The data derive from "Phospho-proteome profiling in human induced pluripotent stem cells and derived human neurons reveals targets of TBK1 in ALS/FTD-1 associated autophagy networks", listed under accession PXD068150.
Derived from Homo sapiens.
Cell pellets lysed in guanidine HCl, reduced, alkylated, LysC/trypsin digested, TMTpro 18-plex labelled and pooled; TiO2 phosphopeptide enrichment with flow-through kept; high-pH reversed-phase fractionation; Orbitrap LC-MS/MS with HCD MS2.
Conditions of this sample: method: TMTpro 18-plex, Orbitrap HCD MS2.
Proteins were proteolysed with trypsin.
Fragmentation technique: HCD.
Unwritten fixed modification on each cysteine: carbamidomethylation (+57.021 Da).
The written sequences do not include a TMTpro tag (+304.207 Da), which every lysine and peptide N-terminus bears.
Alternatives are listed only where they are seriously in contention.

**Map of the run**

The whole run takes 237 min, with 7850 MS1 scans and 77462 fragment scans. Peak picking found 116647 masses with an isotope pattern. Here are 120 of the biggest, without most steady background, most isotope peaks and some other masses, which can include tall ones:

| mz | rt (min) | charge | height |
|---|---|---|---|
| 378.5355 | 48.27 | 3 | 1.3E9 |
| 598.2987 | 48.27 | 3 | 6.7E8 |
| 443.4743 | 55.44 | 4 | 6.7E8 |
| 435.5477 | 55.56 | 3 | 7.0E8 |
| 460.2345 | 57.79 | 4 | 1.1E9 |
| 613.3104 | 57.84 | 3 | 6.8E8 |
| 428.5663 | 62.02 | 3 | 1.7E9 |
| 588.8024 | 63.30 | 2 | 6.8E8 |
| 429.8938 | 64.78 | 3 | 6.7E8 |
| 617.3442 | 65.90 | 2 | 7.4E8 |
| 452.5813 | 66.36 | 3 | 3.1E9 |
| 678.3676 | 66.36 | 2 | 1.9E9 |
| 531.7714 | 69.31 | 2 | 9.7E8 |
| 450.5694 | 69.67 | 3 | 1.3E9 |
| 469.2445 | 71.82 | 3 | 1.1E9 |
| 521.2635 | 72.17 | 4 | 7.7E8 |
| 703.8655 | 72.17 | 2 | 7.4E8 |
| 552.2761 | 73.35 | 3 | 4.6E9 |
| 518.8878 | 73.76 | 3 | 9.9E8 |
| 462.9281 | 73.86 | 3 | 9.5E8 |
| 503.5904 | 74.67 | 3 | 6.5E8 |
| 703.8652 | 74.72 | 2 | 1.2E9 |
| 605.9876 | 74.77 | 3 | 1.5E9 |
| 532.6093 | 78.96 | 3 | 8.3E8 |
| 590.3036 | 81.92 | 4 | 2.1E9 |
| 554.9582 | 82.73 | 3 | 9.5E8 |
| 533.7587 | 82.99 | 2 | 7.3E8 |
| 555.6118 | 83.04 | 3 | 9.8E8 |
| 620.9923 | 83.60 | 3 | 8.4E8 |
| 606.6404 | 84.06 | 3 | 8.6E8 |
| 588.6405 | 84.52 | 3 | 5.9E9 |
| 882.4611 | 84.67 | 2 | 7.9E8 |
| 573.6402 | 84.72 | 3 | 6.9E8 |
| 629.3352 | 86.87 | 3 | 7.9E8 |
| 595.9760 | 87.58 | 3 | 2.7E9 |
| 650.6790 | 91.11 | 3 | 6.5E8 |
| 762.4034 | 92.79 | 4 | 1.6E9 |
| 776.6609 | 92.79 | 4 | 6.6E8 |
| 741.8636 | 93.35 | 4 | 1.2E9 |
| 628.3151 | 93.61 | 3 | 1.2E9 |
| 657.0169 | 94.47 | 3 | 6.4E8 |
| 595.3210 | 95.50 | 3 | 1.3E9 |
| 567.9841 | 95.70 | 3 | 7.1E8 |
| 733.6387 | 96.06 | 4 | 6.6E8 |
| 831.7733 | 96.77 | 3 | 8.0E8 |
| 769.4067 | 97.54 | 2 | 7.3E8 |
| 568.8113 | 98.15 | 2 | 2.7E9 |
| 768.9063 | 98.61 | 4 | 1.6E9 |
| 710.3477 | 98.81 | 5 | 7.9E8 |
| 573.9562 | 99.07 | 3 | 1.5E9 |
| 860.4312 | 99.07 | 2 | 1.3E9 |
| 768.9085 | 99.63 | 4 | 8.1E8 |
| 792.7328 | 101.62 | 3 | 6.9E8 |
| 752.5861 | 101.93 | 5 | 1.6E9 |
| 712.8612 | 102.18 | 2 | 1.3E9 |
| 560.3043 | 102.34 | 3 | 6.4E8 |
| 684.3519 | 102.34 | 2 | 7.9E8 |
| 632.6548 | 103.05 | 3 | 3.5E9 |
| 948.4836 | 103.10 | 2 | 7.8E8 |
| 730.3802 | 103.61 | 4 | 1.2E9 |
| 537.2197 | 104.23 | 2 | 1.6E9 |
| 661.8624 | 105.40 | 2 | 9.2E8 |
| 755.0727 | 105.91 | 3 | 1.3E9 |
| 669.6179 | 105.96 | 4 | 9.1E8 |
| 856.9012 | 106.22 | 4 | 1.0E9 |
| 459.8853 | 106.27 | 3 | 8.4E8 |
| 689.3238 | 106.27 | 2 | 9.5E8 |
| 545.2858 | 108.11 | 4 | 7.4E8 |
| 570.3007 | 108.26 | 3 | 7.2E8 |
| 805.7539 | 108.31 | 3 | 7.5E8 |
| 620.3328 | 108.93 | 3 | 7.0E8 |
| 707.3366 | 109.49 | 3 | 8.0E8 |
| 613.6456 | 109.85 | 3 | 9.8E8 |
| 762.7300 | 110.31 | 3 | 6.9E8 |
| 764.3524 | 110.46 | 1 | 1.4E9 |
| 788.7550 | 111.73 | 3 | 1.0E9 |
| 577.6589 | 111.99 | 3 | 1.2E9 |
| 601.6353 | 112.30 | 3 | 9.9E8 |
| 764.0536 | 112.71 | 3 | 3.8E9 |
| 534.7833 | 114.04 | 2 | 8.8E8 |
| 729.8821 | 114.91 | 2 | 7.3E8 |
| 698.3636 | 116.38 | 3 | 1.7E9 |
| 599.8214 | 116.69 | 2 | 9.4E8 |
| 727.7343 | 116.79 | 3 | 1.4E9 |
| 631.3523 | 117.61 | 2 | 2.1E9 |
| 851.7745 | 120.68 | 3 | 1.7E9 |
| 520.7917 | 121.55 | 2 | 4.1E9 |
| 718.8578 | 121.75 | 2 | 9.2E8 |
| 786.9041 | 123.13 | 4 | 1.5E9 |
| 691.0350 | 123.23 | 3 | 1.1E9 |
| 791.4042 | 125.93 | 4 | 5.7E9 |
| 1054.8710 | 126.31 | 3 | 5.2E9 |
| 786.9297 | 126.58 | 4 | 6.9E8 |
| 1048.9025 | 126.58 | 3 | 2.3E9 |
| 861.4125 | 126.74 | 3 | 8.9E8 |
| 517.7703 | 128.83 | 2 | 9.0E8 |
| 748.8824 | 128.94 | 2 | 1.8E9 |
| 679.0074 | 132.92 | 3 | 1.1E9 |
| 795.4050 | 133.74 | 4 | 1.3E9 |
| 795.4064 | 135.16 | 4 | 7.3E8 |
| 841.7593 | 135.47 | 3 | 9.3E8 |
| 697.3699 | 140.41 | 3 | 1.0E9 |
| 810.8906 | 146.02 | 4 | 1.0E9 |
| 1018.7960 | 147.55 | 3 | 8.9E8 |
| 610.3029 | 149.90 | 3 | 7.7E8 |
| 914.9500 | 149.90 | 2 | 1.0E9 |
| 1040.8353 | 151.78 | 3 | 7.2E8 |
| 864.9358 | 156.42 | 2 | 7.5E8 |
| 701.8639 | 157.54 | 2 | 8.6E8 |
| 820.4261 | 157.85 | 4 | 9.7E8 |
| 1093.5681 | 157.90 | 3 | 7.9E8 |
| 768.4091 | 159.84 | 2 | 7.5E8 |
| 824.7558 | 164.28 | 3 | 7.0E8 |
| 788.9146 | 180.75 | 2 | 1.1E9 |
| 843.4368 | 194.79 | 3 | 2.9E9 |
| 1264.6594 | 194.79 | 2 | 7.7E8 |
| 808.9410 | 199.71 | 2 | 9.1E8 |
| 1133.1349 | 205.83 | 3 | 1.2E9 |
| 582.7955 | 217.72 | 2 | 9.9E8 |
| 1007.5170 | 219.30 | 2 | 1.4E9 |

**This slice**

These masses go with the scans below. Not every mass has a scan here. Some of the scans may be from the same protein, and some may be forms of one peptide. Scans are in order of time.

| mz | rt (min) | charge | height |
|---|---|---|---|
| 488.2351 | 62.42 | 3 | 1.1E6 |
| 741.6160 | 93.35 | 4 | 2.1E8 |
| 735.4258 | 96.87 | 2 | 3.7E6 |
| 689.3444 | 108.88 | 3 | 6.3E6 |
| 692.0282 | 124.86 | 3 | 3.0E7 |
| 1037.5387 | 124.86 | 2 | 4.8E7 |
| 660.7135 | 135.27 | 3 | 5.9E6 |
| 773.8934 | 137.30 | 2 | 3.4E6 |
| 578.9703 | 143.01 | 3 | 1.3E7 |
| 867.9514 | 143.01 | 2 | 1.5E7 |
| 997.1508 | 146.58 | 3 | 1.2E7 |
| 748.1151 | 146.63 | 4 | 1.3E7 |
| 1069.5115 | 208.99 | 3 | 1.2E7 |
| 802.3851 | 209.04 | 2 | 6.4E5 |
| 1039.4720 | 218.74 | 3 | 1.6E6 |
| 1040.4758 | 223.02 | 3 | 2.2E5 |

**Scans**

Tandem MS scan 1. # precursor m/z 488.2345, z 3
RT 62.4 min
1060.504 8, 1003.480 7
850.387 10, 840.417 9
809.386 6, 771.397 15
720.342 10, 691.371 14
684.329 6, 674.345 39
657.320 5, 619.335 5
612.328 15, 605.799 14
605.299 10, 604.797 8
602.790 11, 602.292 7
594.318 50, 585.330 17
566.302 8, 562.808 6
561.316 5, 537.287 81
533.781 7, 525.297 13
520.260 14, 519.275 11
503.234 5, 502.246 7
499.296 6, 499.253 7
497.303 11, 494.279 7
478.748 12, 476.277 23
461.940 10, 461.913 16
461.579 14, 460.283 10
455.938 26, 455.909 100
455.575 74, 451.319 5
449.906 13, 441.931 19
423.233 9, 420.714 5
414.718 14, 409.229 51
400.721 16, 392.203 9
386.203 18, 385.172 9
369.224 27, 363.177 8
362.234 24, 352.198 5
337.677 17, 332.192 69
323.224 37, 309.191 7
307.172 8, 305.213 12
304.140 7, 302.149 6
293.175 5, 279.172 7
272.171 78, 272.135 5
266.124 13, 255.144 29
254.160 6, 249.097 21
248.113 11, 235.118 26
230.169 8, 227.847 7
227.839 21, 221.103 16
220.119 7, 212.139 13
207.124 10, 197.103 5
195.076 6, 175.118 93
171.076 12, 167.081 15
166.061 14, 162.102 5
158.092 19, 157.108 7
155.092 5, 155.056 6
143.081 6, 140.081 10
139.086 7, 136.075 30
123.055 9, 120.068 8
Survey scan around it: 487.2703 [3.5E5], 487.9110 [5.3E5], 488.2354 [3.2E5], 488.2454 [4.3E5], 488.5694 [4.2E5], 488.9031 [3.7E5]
Peptide: GYS[+79.9663]PHQHPR 99%
Protein: Protein Shroom2 (SHROOM2, Q13796)
Fragment matches: imm(Y) (136.075), y1-H2O+ (157.108), y1-NH3+ (158.092), y1+ (175.118), internal PH-CO (207.124), internal PH (235.118), y2-H2O+ (254.160), y2-NH3+ (255.144), internal HQ (266.124), y2+ (272.171), intact tag (305.213), y5++ (337.677), b1+ (362.234), internal PHQ (363.177), y6++ (386.203), y3-NH3+ (392.203), y3+ (409.229), b5-H3PO4++ (414.718), y7-H3PO4++ (420.714), parent-H3PO4+++ (455.575), parent-H3PO4+++ iso1 (455.909), b6-H3PO4++ (478.748), a2+ (497.303), y8-H3PO4++ (502.246), y4-H2O+ (519.275), y4-NH3+ (520.260), b2+ (525.297), y4+ (537.287), b3-H3PO4+ (594.318), y5-NH3+ (657.320), y5+ (674.345), b4-H3PO4+ (691.371), y6+ (771.397), y7-H3PO4+ (840.417), y8-H3PO4+ (1003.480)

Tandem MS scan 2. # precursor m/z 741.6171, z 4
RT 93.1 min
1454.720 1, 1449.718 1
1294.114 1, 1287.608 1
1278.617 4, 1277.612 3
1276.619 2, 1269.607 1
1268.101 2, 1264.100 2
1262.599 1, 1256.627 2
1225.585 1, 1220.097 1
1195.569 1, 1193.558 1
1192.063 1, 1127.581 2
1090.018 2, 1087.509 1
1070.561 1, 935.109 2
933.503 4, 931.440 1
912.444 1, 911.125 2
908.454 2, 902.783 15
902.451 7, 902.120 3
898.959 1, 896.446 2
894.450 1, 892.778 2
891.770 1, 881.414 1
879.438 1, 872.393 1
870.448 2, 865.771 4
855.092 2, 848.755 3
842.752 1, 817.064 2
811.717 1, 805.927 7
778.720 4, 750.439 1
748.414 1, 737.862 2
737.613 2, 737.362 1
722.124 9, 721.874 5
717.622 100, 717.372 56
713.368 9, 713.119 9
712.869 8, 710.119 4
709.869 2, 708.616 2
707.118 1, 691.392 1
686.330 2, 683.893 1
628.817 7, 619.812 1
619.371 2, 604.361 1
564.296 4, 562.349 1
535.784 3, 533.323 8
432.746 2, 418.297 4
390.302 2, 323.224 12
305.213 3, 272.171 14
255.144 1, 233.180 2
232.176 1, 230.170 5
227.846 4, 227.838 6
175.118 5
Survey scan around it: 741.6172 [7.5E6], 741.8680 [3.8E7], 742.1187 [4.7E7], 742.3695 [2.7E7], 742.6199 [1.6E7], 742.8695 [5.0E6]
Peptide: LT[+79.9663]QIETGENVT[+79.9663]GMELEFKR 35%; or LTQIET[+79.9663]GENVT[+79.9663]GMELEFKR 15%
Positional isomers that this scan does not fully resolve.
Protein: Receptor-type tyrosine-protein phosphatase delta (PTPRD, P23468), if the peptide is right
Fragment matches (first sequence): y1+ (175.118), parent-NH3++++ (737.362), parent-NH3++++ iso1 (737.613), parent-NH3++++ iso2 (737.862), b6+ (1070.561), b7+ (1127.581), b8+ (1256.627)

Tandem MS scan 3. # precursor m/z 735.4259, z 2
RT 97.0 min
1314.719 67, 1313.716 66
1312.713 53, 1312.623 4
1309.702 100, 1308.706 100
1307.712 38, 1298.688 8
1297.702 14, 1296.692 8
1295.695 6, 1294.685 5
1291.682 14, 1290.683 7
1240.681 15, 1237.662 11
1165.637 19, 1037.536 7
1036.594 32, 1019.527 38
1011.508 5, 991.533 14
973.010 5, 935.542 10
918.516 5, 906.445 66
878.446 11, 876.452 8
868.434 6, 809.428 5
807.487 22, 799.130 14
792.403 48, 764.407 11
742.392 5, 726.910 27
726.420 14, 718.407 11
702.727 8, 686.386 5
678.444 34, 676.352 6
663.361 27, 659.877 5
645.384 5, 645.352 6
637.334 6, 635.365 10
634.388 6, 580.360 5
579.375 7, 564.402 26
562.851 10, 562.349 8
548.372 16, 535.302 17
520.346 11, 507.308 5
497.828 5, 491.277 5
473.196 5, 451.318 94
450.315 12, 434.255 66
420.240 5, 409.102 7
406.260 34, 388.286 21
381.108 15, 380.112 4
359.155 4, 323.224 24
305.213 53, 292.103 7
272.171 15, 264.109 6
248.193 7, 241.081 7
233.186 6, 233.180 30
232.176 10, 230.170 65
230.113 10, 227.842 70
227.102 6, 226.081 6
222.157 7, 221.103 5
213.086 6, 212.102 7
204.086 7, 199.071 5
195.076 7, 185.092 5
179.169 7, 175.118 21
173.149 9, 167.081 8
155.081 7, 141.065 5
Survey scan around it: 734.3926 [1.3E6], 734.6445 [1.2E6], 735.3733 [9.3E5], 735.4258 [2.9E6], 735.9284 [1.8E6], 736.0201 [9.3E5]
Peptide: ETQENIK 99%
Protein: Thimet oligopeptidase (THOP1, P52888)
Fragment matches: intact tag (305.213), internal TQE (359.155), a1+ (406.260), b1+ (434.255), y1+ (451.318), internal TQEN (473.196), a2+ (507.308), b2+ (535.302), y2+ (564.402), a3+ (635.365), b3-H2O+ (645.352), b3+ (663.361), y3+ (678.444), parent-H2O++ (726.420), parent-NH3++ (726.910), a4+ (764.407), b4+ (792.403), y4+ (807.487), a5+ (878.446), b5+ (906.445), y5-NH3+ (918.516), y5+ (935.542), a6+ (991.533), b6+ (1019.527), y6+ (1036.594)

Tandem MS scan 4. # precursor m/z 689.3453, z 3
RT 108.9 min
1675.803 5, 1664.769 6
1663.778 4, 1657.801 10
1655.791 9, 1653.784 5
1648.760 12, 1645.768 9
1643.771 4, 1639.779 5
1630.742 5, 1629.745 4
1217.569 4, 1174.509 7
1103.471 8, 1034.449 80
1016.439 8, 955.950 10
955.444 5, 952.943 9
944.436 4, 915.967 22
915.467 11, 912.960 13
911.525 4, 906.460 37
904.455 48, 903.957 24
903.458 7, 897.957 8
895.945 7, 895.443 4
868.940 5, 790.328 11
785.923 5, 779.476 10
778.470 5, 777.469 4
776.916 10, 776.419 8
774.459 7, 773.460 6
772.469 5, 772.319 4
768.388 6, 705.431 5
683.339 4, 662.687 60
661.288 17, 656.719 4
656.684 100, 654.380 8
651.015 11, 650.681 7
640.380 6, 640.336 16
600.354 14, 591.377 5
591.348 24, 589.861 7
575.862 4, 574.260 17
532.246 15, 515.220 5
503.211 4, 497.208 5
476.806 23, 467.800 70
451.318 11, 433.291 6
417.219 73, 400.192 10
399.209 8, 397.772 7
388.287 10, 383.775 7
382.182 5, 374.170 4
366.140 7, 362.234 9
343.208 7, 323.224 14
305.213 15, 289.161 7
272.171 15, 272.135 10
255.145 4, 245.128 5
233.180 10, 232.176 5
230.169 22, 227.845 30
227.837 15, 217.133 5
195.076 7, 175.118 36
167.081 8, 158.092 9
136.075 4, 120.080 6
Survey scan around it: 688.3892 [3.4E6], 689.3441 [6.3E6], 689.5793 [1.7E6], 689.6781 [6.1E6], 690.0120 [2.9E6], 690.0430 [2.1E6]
Peptide: GKAS[+79.9663]PFEEDQNR 99%
Protein: Pumilio homolog 2 (PUM2, Q8TB72)
Fragment matches: imm(F) (120.080), y1-NH3+ (158.092), y1+ (175.118), internal PF-CO (217.133), internal PF (245.128), y2-NH3+ (272.135), y2+ (289.161), intact tag (305.213), b1+ (362.234), internal PFE (374.170), b2++ (397.772), y3-H2O+ (399.209), y3-NH3+ (400.192), y3+ (417.219), b3++ (433.291), b4-H3PO4++ (467.800), internal PFEE (503.211), y4-NH3+ (515.220), y4+ (532.246), b6-H3PO4++ (589.861), b7-H3PO4++ (654.380), parent-H3PO4+++ (656.684), y5+ (661.288), parent-H2O+++ (683.339), y6-H2O+ (772.319), b9-H3PO4++ (776.419), b9-H3PO4++ iso1 (776.916), y6+ (790.328), y8-H2O+ (1016.439), y8+ (1034.449), y9-H3PO4+ (1103.471), y10-H3PO4+ (1174.509)

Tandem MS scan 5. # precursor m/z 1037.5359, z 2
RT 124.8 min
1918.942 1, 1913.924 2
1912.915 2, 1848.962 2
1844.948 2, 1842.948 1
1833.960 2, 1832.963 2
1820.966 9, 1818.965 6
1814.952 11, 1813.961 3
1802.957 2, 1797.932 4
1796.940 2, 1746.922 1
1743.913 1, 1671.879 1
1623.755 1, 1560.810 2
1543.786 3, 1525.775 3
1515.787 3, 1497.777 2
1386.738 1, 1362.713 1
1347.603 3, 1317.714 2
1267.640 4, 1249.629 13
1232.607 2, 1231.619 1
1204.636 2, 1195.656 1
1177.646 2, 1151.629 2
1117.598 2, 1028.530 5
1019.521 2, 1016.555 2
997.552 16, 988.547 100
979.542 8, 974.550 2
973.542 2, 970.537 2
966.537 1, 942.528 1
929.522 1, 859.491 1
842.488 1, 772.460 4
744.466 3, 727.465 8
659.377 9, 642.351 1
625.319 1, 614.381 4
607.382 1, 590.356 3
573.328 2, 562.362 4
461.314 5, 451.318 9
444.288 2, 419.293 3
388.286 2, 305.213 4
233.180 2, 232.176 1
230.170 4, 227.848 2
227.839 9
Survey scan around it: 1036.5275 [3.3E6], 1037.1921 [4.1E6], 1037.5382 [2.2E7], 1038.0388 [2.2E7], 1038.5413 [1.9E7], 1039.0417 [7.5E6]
Peptide: RES[+79.9663]LSTSSDLYK 99%
Protein: Pumilio homolog 2 (PUM2, Q8TB72)
Fragment matches: intact tag (305.213), y1+ (451.318), b1+ (461.314), a2+ (562.362), b2-NH3+ (573.328), b2+ (590.356), y2+ (614.381), b9-H3PO4++ (625.319), y3+ (727.465), b4-H3PO4+ (772.460), y4+ (842.488), b5-H3PO4+ (859.491), y5+ (929.522), parent-H3PO4++ (988.547), y6+ (1016.555), parent-H2O++ (1028.530), y7+ (1117.598), y8+ (1204.636), b9-H3PO4+ (1249.629), y9+ (1317.714), b9+ (1347.603), b10-H3PO4+ (1362.713), y10-H3PO4+ (1386.738), y11-H3PO4+ (1515.787), b11-H3PO4+ (1525.775), b11+ (1623.755)

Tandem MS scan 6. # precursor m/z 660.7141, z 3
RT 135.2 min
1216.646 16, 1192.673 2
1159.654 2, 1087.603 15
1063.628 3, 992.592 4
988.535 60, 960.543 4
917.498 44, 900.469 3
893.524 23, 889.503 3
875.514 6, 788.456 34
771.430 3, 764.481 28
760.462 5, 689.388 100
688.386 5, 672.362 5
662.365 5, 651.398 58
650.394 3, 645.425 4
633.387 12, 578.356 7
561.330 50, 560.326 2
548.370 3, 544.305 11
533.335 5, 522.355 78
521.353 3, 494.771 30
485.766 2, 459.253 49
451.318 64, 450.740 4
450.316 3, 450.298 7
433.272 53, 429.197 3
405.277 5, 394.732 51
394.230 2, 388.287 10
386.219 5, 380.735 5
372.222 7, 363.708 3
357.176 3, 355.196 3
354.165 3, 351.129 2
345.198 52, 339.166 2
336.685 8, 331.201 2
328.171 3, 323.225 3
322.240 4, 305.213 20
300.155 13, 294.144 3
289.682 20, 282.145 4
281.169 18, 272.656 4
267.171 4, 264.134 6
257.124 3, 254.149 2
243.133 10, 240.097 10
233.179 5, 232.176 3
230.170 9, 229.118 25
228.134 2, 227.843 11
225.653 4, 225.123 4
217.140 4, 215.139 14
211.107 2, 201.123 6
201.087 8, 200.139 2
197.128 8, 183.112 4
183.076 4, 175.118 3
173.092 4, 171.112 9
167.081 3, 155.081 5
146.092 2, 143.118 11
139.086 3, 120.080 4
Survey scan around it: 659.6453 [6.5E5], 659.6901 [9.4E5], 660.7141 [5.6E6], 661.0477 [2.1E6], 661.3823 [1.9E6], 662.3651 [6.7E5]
Peptide: QQQVEAVELEAK 99%
Protein: Kinectin (KTN1, Q86UP2)
Fragment matches: internal AV-CO (143.118), internal AV (171.112), internal EA-CO (173.092), internal EA-H2O (183.076), internal QV-CO (200.139), internal EA (201.087), internal VE-CO (201.123), internal VE-H2O (211.107), internal EL-CO (215.139), internal EL-H2O (225.123), internal QV (228.134), internal VE (229.118), internal EL (243.133), internal QQ (257.124), internal VEA-H2O (282.145), internal VEA (300.155), intact tag (305.213), internal QVE-H2O (339.166), internal QVE (357.176), a1+ (405.277), internal EAVE (429.197), b1+ (433.272), y1+ (451.318), y2+ (522.355), a2+ (533.335), b2-NH3+ (544.305), b2+ (561.330), y3-H2O+ (633.387), y3+ (651.398), b3-NH3+ (672.362), b3+ (689.388), a4+ (760.462), y4+ (764.481), b4-NH3+ (771.430), b4+ (788.456), y5-H2O+ (875.514), a5+ (889.503), y5+ (893.524), b5-NH3+ (900.469), b5+ (917.498), a6+ (960.543), b6+ (988.535), y6+ (992.592), y7+ (1063.628), b7+ (1087.603), y8+ (1192.673), b8+ (1216.646)

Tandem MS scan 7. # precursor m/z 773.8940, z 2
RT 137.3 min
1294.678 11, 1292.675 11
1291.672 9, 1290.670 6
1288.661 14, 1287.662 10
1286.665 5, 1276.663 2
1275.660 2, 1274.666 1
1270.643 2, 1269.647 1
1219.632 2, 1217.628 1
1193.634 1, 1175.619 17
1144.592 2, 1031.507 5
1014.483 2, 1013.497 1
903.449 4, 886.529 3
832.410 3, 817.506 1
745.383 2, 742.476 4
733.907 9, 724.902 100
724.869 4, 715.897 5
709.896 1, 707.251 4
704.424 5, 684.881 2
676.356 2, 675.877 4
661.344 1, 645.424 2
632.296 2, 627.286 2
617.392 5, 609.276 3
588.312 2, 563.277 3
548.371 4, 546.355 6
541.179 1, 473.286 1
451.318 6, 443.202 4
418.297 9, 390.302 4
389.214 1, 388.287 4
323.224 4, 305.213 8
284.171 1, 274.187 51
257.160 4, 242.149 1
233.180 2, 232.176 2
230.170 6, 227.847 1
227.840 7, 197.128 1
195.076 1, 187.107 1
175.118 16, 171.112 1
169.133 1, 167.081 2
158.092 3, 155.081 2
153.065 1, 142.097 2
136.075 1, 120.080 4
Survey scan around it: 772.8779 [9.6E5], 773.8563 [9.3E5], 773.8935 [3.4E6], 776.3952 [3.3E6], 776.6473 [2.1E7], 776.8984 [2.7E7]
Peptide: LQASLS[+79.9663]SSDVR 95%
Protein: Protein Shroom2 (SHROOM2, Q13796)
Fragment matches: y1-NH3+ (158.092), y1+ (175.118), y2-NH3+ (257.160), y2+ (274.187), intact tag (305.213), y3+ (389.214), a1+ (390.302), b1+ (418.297), b2+ (546.355), y5+ (563.277), b3+ (617.392), y6-H3PO4+ (632.296), b4+ (704.424), parent-H3PO4++ (724.902), y7-H3PO4+ (745.383), b5+ (817.506), y8-H3PO4+ (832.410), b6-H3PO4+ (886.529), y9-H3PO4+ (903.449), y10-H3PO4+ (1031.507), b9-H3PO4+ (1175.619)

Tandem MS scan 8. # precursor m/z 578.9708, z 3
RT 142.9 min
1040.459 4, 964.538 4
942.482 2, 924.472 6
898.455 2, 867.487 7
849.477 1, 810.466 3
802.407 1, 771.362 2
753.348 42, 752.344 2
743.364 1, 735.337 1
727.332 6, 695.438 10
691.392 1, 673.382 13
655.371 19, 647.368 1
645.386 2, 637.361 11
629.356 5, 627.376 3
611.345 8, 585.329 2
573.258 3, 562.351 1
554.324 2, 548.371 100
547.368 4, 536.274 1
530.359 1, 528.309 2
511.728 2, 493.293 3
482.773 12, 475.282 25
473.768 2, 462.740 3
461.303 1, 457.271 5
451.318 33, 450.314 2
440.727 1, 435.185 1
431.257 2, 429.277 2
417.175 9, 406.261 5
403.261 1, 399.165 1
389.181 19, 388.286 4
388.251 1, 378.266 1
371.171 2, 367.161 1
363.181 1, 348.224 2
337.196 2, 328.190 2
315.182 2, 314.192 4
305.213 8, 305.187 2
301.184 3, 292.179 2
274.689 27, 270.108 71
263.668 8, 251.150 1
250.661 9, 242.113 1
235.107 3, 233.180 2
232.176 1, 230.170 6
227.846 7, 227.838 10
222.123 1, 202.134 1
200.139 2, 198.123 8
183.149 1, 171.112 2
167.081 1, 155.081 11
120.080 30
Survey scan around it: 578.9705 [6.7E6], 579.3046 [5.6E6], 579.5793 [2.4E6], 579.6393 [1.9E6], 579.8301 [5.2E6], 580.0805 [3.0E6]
Peptide: TS[+79.9663]PTPGDFPK 95%
Protein: TBC1 domain family member 2B (TBC1D2B, Q9UPU7)
Fragment matches: imm(F) (120.080), internal PG (155.081), internal PGD (270.108), y2++ (274.689), intact tag (305.213), y3++ (348.224), a1+ (378.266), b1+ (406.261), internal PGDF (417.175), y1+ (451.318), y6-H2O++ (473.768), b2-H3PO4+ (475.282), y6++ (482.773), y2-H2O+ (530.359), y2+ (548.371), b2+ (573.258), b4-H3PO4+ (673.382), y3+ (695.438), a4+ (743.364), b4-H2O+ (753.348), b4+ (771.362), y4+ (810.466), y5-H2O+ (849.477), y5+ (867.487), b7-H3PO4+ (942.482), y6+ (964.538), b7+ (1040.459)

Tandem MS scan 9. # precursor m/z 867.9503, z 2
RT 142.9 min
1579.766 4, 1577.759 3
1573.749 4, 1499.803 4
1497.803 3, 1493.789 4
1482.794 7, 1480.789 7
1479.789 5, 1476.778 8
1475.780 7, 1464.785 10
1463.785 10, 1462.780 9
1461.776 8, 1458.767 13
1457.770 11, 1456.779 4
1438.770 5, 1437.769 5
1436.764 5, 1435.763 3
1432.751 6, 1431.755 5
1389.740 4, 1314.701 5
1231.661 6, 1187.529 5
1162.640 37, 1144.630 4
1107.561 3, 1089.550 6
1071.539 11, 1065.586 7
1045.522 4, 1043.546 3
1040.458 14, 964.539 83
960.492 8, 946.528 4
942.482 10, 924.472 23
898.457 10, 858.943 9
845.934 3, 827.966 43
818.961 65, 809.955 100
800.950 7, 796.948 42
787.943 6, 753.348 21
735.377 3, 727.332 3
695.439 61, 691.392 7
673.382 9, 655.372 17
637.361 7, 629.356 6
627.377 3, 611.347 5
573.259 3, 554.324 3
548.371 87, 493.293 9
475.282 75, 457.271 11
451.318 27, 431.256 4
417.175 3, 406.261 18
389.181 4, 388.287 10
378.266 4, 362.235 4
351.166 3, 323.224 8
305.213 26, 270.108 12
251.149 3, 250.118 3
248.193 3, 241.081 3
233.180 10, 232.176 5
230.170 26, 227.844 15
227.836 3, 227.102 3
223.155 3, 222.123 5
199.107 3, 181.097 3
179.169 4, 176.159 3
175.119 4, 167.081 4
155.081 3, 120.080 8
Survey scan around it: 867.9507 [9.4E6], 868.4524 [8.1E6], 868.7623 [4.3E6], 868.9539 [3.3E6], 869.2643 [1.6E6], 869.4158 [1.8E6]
Same neutral mass as scan 8, in a different charge state and at about the same time. The peaks in common include that scan's b1+, b2+, b7+, y1+, y2+, y3+ and y6+.
Peptide: TS[+79.9663]PTPGDFPK 99%
Protein: TBC1 domain family member 2B (TBC1D2B, Q9UPU7)
Fragment matches: imm(F) (120.080), internal PG (155.081), internal PT-H2O (181.097), internal PT (199.107), internal PGD (270.108), intact tag (305.213), a1+ (378.266), b1+ (406.261), internal PGDF (417.175), y1+ (451.318), b2-H3PO4+ (475.282), y2+ (548.371), b2+ (573.259), b4-H3PO4+ (673.382), y3+ (695.439), b4-H2O+ (753.348), parent-H3PO4++ (818.961), parent-H2O++ (858.943), b7-H3PO4+ (942.482), y6-H2O+ (946.528), y6+ (964.539), b7+ (1040.458), y7+ (1065.586), b8-H3PO4+ (1089.550), y8-H2O+ (1144.630), y8+ (1162.640), b8+ (1187.529), y9-H3PO4+ (1231.661)

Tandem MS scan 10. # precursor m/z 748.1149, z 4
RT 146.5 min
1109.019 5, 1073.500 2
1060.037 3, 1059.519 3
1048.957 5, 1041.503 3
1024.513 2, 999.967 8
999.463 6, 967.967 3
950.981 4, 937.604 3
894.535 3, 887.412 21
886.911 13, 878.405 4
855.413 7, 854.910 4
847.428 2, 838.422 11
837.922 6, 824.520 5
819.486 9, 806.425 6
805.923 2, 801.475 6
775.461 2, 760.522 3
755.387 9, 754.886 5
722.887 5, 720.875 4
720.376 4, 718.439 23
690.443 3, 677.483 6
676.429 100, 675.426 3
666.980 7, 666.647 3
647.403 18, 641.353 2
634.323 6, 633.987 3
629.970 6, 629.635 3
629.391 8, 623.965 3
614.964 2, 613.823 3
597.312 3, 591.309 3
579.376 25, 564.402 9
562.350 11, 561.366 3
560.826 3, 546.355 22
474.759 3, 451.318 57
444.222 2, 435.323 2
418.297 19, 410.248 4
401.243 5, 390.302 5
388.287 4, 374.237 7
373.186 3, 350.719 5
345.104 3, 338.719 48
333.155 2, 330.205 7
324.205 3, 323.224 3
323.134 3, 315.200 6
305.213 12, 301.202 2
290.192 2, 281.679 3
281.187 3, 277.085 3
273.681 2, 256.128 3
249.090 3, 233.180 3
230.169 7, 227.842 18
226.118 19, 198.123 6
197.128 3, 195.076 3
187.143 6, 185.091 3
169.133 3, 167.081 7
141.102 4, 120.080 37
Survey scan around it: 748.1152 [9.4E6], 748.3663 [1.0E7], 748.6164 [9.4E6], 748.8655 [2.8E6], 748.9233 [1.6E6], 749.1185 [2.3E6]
Peptide: LQTATM[+15.9949]ETSRS[+79.9663]PS[+79.9663]PQFAPQK 90%; or LQTATM[+15.9949]ETS[+79.9663]RSPS[+79.9663]PQFAPQK 5%
Positional isomers that this scan does not fully resolve.
Protein: Protein Shroom2 (SHROOM2, Q13796)
Fragment matches (first sequence): imm(F) (120.080), internal PQ-CO (198.123), internal PQ (226.118), internal TM[+15.9949] (249.090), internal M[+15.9949]E (277.085), y2-NH3++ (281.679), y2++ (290.192), intact tag (305.213), y3-NH3++ (330.205), y3++ (338.719), internal PQF (373.186), y4++ (374.237), a1+ (390.302), b1+ (418.297), internal PQFA (444.222), y1+ (451.318), b2+ (546.355), y2-H2O+ (561.366), y2-NH3+ (562.350), y2+ (579.376), b3-H2O+ (629.391), b3+ (647.403), y3+ (676.429), a4+ (690.443), b4+ (718.439), b10++ (720.376), b10++ iso1 (720.875), b11-H3PO4++ (754.886), b11-H3PO4++ iso1 (755.387), b5-H2O+ (801.475), b5+ (819.486), b13-H3PO4++ (886.911), b13-H3PO4++ iso1 (887.412), y5+ (894.535), b15-H3PO4++ (999.463), b15-H3PO4++ iso1 (999.967)

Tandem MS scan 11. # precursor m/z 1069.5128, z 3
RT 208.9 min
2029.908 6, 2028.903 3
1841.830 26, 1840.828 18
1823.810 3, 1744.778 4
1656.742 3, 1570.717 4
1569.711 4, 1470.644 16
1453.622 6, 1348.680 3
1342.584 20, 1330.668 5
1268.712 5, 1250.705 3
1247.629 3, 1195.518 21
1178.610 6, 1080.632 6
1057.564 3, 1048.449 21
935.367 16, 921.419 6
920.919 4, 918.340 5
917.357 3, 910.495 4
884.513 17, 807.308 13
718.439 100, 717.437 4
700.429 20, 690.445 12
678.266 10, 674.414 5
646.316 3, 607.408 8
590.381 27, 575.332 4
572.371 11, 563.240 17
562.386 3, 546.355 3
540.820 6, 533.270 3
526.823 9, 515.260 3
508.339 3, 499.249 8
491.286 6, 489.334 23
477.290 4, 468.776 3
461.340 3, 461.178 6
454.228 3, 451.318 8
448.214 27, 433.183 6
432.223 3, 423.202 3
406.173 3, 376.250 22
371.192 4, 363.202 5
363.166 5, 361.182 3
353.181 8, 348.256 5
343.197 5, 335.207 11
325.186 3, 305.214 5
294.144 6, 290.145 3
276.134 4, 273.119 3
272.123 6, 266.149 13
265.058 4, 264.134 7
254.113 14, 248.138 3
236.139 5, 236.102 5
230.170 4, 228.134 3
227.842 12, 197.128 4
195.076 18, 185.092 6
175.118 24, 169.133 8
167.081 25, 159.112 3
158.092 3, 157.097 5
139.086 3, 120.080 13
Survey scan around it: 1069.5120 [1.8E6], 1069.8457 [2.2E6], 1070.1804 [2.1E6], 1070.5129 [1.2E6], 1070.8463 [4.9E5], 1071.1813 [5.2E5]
Peptide: ALTQPS[+79.9663]PVSTPSSVQFFLQEDDSADR 99%
Protein: Anion exchange protein 2 (SLC4A2, P04920)
Fragment matches: imm(F) (120.080), internal PS-CO (157.097), y1-NH3+ (158.092), internal PS-H2O (167.081), internal PV-CO (169.133), y1+ (175.118), internal PS (185.092), internal PV (197.128), internal VQ (228.134), internal QF-CO (248.138), internal PSS-H2O (254.113), internal PS[+79.9663] (265.058), internal PSS (272.123), y2-NH3+ (273.119), internal QF (276.134), y2+ (290.145), intact tag (305.214), internal LTQ-H2O (325.186), internal LTQ (343.197), a1+ (348.256), internal LQE-H2O (353.181), y3+ (361.182), internal LQE (371.192), b1+ (376.250), internal QFF (423.202), y4+ (448.214), internal PS[+79.9663]PV (461.178), a2+ (461.340), b2+ (489.334), internal PSSVQ (499.249), a3+ (562.386), y5+ (563.240), b3-H2O+ (572.371), b3+ (590.381), internal PSSVQF (646.316), y6+ (678.266), a4+ (690.445), b4-H2O+ (700.429), b4+ (718.439), y7+ (807.308), b6-H3PO4+ (884.513), y8-H2O+ (917.357), y8-NH3+ (918.340), y16++ (920.919), y16++ iso1 (921.419), y8+ (935.367), y9+ (1048.449), b8-H3PO4+ (1080.632), b8+ (1178.610), y10+ (1195.518), b9-H2O+ (1247.629), b10-H3PO4+ (1268.712), y11+ (1342.584), b10-H2O+ (1348.680), y12-NH3+ (1453.622), y12+ (1470.644), y13+ (1569.711), y13+ iso1 (1570.717), y14+ (1656.742), y16-NH3+ (1823.810), y16+ (1840.828), y16+ iso1 (1841.830), y18+ (2028.903), y18+ iso1 (2029.908)

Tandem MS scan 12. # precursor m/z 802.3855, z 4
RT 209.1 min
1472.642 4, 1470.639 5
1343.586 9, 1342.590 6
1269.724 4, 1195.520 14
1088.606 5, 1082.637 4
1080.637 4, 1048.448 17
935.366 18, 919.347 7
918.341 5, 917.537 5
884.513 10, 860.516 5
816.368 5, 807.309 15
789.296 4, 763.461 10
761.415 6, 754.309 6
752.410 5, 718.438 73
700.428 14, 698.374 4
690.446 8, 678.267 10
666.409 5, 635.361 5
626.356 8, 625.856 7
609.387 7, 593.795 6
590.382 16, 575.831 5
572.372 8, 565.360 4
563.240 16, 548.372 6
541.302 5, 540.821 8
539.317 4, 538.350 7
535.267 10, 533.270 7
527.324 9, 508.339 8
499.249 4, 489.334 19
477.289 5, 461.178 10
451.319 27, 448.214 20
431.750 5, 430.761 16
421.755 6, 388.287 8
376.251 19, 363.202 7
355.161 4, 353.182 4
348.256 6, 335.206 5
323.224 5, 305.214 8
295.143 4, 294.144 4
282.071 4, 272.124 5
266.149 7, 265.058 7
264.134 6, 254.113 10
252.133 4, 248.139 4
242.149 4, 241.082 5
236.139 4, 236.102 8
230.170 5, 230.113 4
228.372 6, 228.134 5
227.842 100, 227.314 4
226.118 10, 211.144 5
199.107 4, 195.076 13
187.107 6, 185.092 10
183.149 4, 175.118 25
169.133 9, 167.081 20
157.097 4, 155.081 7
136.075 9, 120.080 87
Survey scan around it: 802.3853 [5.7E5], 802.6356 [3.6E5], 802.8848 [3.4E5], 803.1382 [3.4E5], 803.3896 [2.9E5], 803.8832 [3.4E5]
The same neutral mass as scan 11, in a different charge state and at about the same time. The peaks in common include scan 11's y5+, y6+, y7+, y8+, y9+, y10+, y11+ and y12+.
Peptide: ALTQPS[+79.9663]PVSTPSSVQFFLQEDDSADR 98%
Protein: Anion exchange protein 2 (SLC4A2, P04920)
Fragment matches: imm(F) (120.080), y1+ (175.118), internal PSS-H2O (254.113), internal PSS (272.124), intact tag (305.214), a1+ (348.256), b1+ (376.251), y4+ (448.214), internal PS[+79.9663]PV (461.178), b2+ (489.334), internal PSSVQ (499.249), y5+ (563.240), b3-H2O+ (572.372), b3+ (590.382), y6+ (678.267), a4+ (690.446), b4-H2O+ (700.428), b4+ (718.438), y7-H2O+ (789.296), y7+ (807.309), b6-H3PO4+ (884.513), y8-NH3+ (918.341), y8+ (935.366), y9+ (1048.448), b8-H3PO4+ (1080.637), y10+ (1195.520), y11+ (1342.590), y11+ iso1 (1343.586), y12+ (1470.639)

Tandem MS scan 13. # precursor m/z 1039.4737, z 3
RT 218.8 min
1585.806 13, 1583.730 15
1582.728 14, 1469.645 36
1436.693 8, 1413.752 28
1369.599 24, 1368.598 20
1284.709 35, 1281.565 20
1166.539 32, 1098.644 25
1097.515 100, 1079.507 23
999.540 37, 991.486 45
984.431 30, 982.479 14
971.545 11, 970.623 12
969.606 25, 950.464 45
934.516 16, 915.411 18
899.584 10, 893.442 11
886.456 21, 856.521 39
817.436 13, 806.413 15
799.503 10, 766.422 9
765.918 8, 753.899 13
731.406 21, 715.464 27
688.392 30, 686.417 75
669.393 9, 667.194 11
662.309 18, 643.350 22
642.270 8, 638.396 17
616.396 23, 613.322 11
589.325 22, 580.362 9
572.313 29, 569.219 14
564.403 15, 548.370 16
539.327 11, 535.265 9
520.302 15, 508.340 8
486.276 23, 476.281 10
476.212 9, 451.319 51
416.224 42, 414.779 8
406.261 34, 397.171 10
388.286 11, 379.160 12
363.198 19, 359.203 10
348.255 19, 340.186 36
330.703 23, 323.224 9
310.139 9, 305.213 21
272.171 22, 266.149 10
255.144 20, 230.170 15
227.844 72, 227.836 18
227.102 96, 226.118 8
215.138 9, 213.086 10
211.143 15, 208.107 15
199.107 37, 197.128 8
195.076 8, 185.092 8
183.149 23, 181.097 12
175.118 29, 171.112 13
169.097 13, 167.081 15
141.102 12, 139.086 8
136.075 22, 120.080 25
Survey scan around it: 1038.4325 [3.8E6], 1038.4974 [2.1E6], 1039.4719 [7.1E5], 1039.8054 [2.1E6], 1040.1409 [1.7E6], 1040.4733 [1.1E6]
Peptide: TNS[+79.9663]VES[+79.9663]LPELLTSDSEGSYAGVGSPR 99%
Protein: Inhibitor of Bruton tyrosine kinase (IBTK, Q9P2D0)
Fragment matches: imm(Y) (136.075), y1+ (175.118), y2-NH3+ (255.144), y2+ (272.171), intact tag (305.213), internal LPE (340.186), y3+ (359.203), internal GSYA (379.160), b1+ (406.261), y4+ (416.224), b2+ (520.302), y6+ (572.313), b3-H3PO4+ (589.325), y7+ (643.350), b4-H3PO4+ (688.392), y8+ (806.413), b5-H3PO4+ (817.436), y9+ (893.442), b5+ (915.411), y10+ (950.464), b6-H3PO4+ (984.431), y11+ (1079.507), b7-H3PO4+ (1097.515), y12+ (1166.539), y13+ (1281.565), y14+ (1368.598), y14+ iso1 (1369.599), b10-H3PO4+ (1436.693), y15+ (1469.645), y16+ (1582.728), y16+ iso1 (1583.730)

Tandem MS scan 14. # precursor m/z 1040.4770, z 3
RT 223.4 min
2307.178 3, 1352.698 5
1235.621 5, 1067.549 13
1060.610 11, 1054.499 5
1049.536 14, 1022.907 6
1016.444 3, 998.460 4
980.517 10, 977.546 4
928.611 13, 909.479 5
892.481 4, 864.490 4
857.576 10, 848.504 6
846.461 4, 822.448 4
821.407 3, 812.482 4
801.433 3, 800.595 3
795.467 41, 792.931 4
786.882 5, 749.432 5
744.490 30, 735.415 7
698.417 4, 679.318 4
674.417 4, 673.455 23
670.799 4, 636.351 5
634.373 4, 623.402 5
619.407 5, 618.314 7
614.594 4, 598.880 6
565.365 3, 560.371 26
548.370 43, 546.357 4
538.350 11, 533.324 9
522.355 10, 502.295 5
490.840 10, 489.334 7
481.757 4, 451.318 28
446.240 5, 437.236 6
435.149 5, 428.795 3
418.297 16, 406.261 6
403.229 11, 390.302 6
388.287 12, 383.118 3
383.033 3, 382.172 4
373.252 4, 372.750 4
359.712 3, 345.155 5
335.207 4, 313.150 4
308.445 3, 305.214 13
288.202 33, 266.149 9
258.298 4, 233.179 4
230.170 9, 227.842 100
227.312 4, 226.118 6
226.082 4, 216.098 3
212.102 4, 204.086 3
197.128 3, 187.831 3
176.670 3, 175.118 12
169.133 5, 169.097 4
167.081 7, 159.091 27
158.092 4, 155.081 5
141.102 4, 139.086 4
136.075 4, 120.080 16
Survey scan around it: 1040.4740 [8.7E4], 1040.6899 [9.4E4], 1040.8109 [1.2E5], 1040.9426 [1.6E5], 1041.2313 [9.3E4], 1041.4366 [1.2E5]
Peptide: IDTTSSASWVAGS[+79.9663]FS[+79.9663]PVS[+79.9663]PPVVDLR 90%
Protein: Inhibitor of Bruton tyrosine kinase (IBTK, Q9P2D0)
Fragment matches: imm(F) (120.080), y1-NH3+ (158.092), imm(W) (159.091), y1+ (175.118), y2+ (288.202), intact tag (305.214), internal ASW (345.155), a1+ (390.302), y3+ (403.229), b1+ (418.297), y4+ (502.295), b2+ (533.324), b3+ (634.373), y6+ (698.417), b4+ (735.415), y7+ (795.467), b5+ (822.448), y8-H3PO4+ (864.490), b6+ (909.479), b7+ (980.517), b8-H2O+ (1049.536), y10-H3PO4+ (1060.610), b8+ (1067.549), b9-H2O+ (1235.621), b10+ (1352.698)

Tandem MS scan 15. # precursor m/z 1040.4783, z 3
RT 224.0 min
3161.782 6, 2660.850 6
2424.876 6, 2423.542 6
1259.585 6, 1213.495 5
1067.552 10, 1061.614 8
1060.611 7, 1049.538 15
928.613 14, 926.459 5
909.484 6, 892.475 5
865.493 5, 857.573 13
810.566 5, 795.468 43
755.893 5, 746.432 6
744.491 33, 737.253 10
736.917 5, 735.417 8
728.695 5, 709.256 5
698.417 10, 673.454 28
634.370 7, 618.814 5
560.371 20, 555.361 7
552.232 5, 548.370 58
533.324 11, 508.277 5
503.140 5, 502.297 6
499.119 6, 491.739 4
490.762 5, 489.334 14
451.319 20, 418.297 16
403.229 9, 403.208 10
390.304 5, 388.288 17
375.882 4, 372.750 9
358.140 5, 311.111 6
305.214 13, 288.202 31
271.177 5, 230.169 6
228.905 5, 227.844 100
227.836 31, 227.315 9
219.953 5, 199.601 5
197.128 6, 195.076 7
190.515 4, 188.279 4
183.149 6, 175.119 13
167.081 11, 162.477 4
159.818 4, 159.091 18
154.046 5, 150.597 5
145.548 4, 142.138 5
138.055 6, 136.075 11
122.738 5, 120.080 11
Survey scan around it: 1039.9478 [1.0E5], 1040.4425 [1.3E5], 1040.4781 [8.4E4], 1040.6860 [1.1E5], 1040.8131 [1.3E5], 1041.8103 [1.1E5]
The same precursor as scan 14. Shared peaks include that scan's b6+, b8+, y1+, y2+, y3+, y4+, y6+ and y7+.
Peptide: IDTTSSASWVAGS[+79.9663]FS[+79.9663]PVS[+79.9663]PPVVDLR 80%; or IDTTSSAS[+79.9663]WVAGSFS[+79.9663]PVS[+79.9663]PPVVDLR 5%
Positional isomers that this scan does not fully resolve.
Protein: Inhibitor of Bruton tyrosine kinase (IBTK, Q9P2D0)
Fragment matches (first sequence): imm(F) (120.080), imm(W) (159.091), y1+ (175.119), y2-NH3+ (271.177), y2+ (288.202), intact tag (305.214), a1+ (390.304), y3+ (403.229), b1+ (418.297), y4+ (502.297), internal PPVVD (508.277), b2+ (533.324), b3+ (634.370), y6+ (698.417), b4+ (735.417), y7+ (795.468), b6+ (909.484), b8-H2O+ (1049.538), y10-H3PO4+ (1060.611), y10-H3PO4+ iso1 (1061.614), b8+ (1067.552)

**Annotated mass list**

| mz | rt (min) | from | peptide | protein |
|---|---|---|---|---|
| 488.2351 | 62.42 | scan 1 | GYS[+79.9663]PHQHPR | SHROOM2 |
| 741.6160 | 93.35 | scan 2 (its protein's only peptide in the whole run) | LT[+79.9663]QIETGENVT[+79.9663]GMELEFKR (only a guess) | PTPRD, if the peptide is right (rests on one peptide) |
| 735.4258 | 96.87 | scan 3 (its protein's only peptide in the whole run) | ETQENIK | THOP1 (rests on one peptide) |
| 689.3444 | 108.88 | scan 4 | GKAS[+79.9663]PFEEDQNR | PUM2 |
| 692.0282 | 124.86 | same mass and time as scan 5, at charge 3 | RES[+79.9663]LSTSSDLYK | PUM2 |
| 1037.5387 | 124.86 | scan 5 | RES[+79.9663]LSTSSDLYK | PUM2 |
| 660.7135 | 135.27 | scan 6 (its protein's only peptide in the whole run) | QQQVEAVELEAK | KTN1 (rests on one peptide) |
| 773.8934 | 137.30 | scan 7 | LQASLS[+79.9663]SSDVR | SHROOM2 |
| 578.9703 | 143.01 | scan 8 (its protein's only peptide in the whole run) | TS[+79.9663]PTPGDFPK | TBC1D2B (rests on one peptide) |
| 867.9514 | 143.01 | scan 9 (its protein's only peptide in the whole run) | TS[+79.9663]PTPGDFPK | TBC1D2B (rests on one peptide) |
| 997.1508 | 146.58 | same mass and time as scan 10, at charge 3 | LQTATM[+15.9949]ETSRS[+79.9663]PS[+79.9663]PQFAPQK (site uncertain) | SHROOM2 |
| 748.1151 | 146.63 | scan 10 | LQTATM[+15.9949]ETSRS[+79.9663]PS[+79.9663]PQFAPQK (site uncertain) | SHROOM2 |
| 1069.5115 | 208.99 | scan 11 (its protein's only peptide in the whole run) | ALTQPS[+79.9663]PVSTPSSVQFFLQEDDSADR | SLC4A2 (rests on one peptide) |
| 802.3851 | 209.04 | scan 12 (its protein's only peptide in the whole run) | ALTQPS[+79.9663]PVSTPSSVQFFLQEDDSADR | SLC4A2 (rests on one peptide) |
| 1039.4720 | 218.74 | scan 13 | TNS[+79.9663]VES[+79.9663]LPELLTSDSEGSYAGVGSPR | IBTK |
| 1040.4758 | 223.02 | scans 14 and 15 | IDTTSSASWVAGS[+79.9663]FS[+79.9663]PVS[+79.9663]PPVVDLR | IBTK |

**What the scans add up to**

- Scans 1, 7 and 10: 3 peptides of Protein Shroom2 (SHROOM2, Q13796). These scans cover residues 408-418, 777-785 and 1161-1180 of its 1616 residues.
- Scans 4 and 5: 2 peptides of Pumilio homolog 2 (PUM2, Q8TB72). These scans cover residues 133-144 and 585-596 of its 1066 residues.
- Scans 13, 14 and 15: 2 peptides of Inhibitor of Bruton tyrosine kinase (IBTK, Q9P2D0). These scans cover residues 1016-1041 and 1099-1123 of its 1353 residues.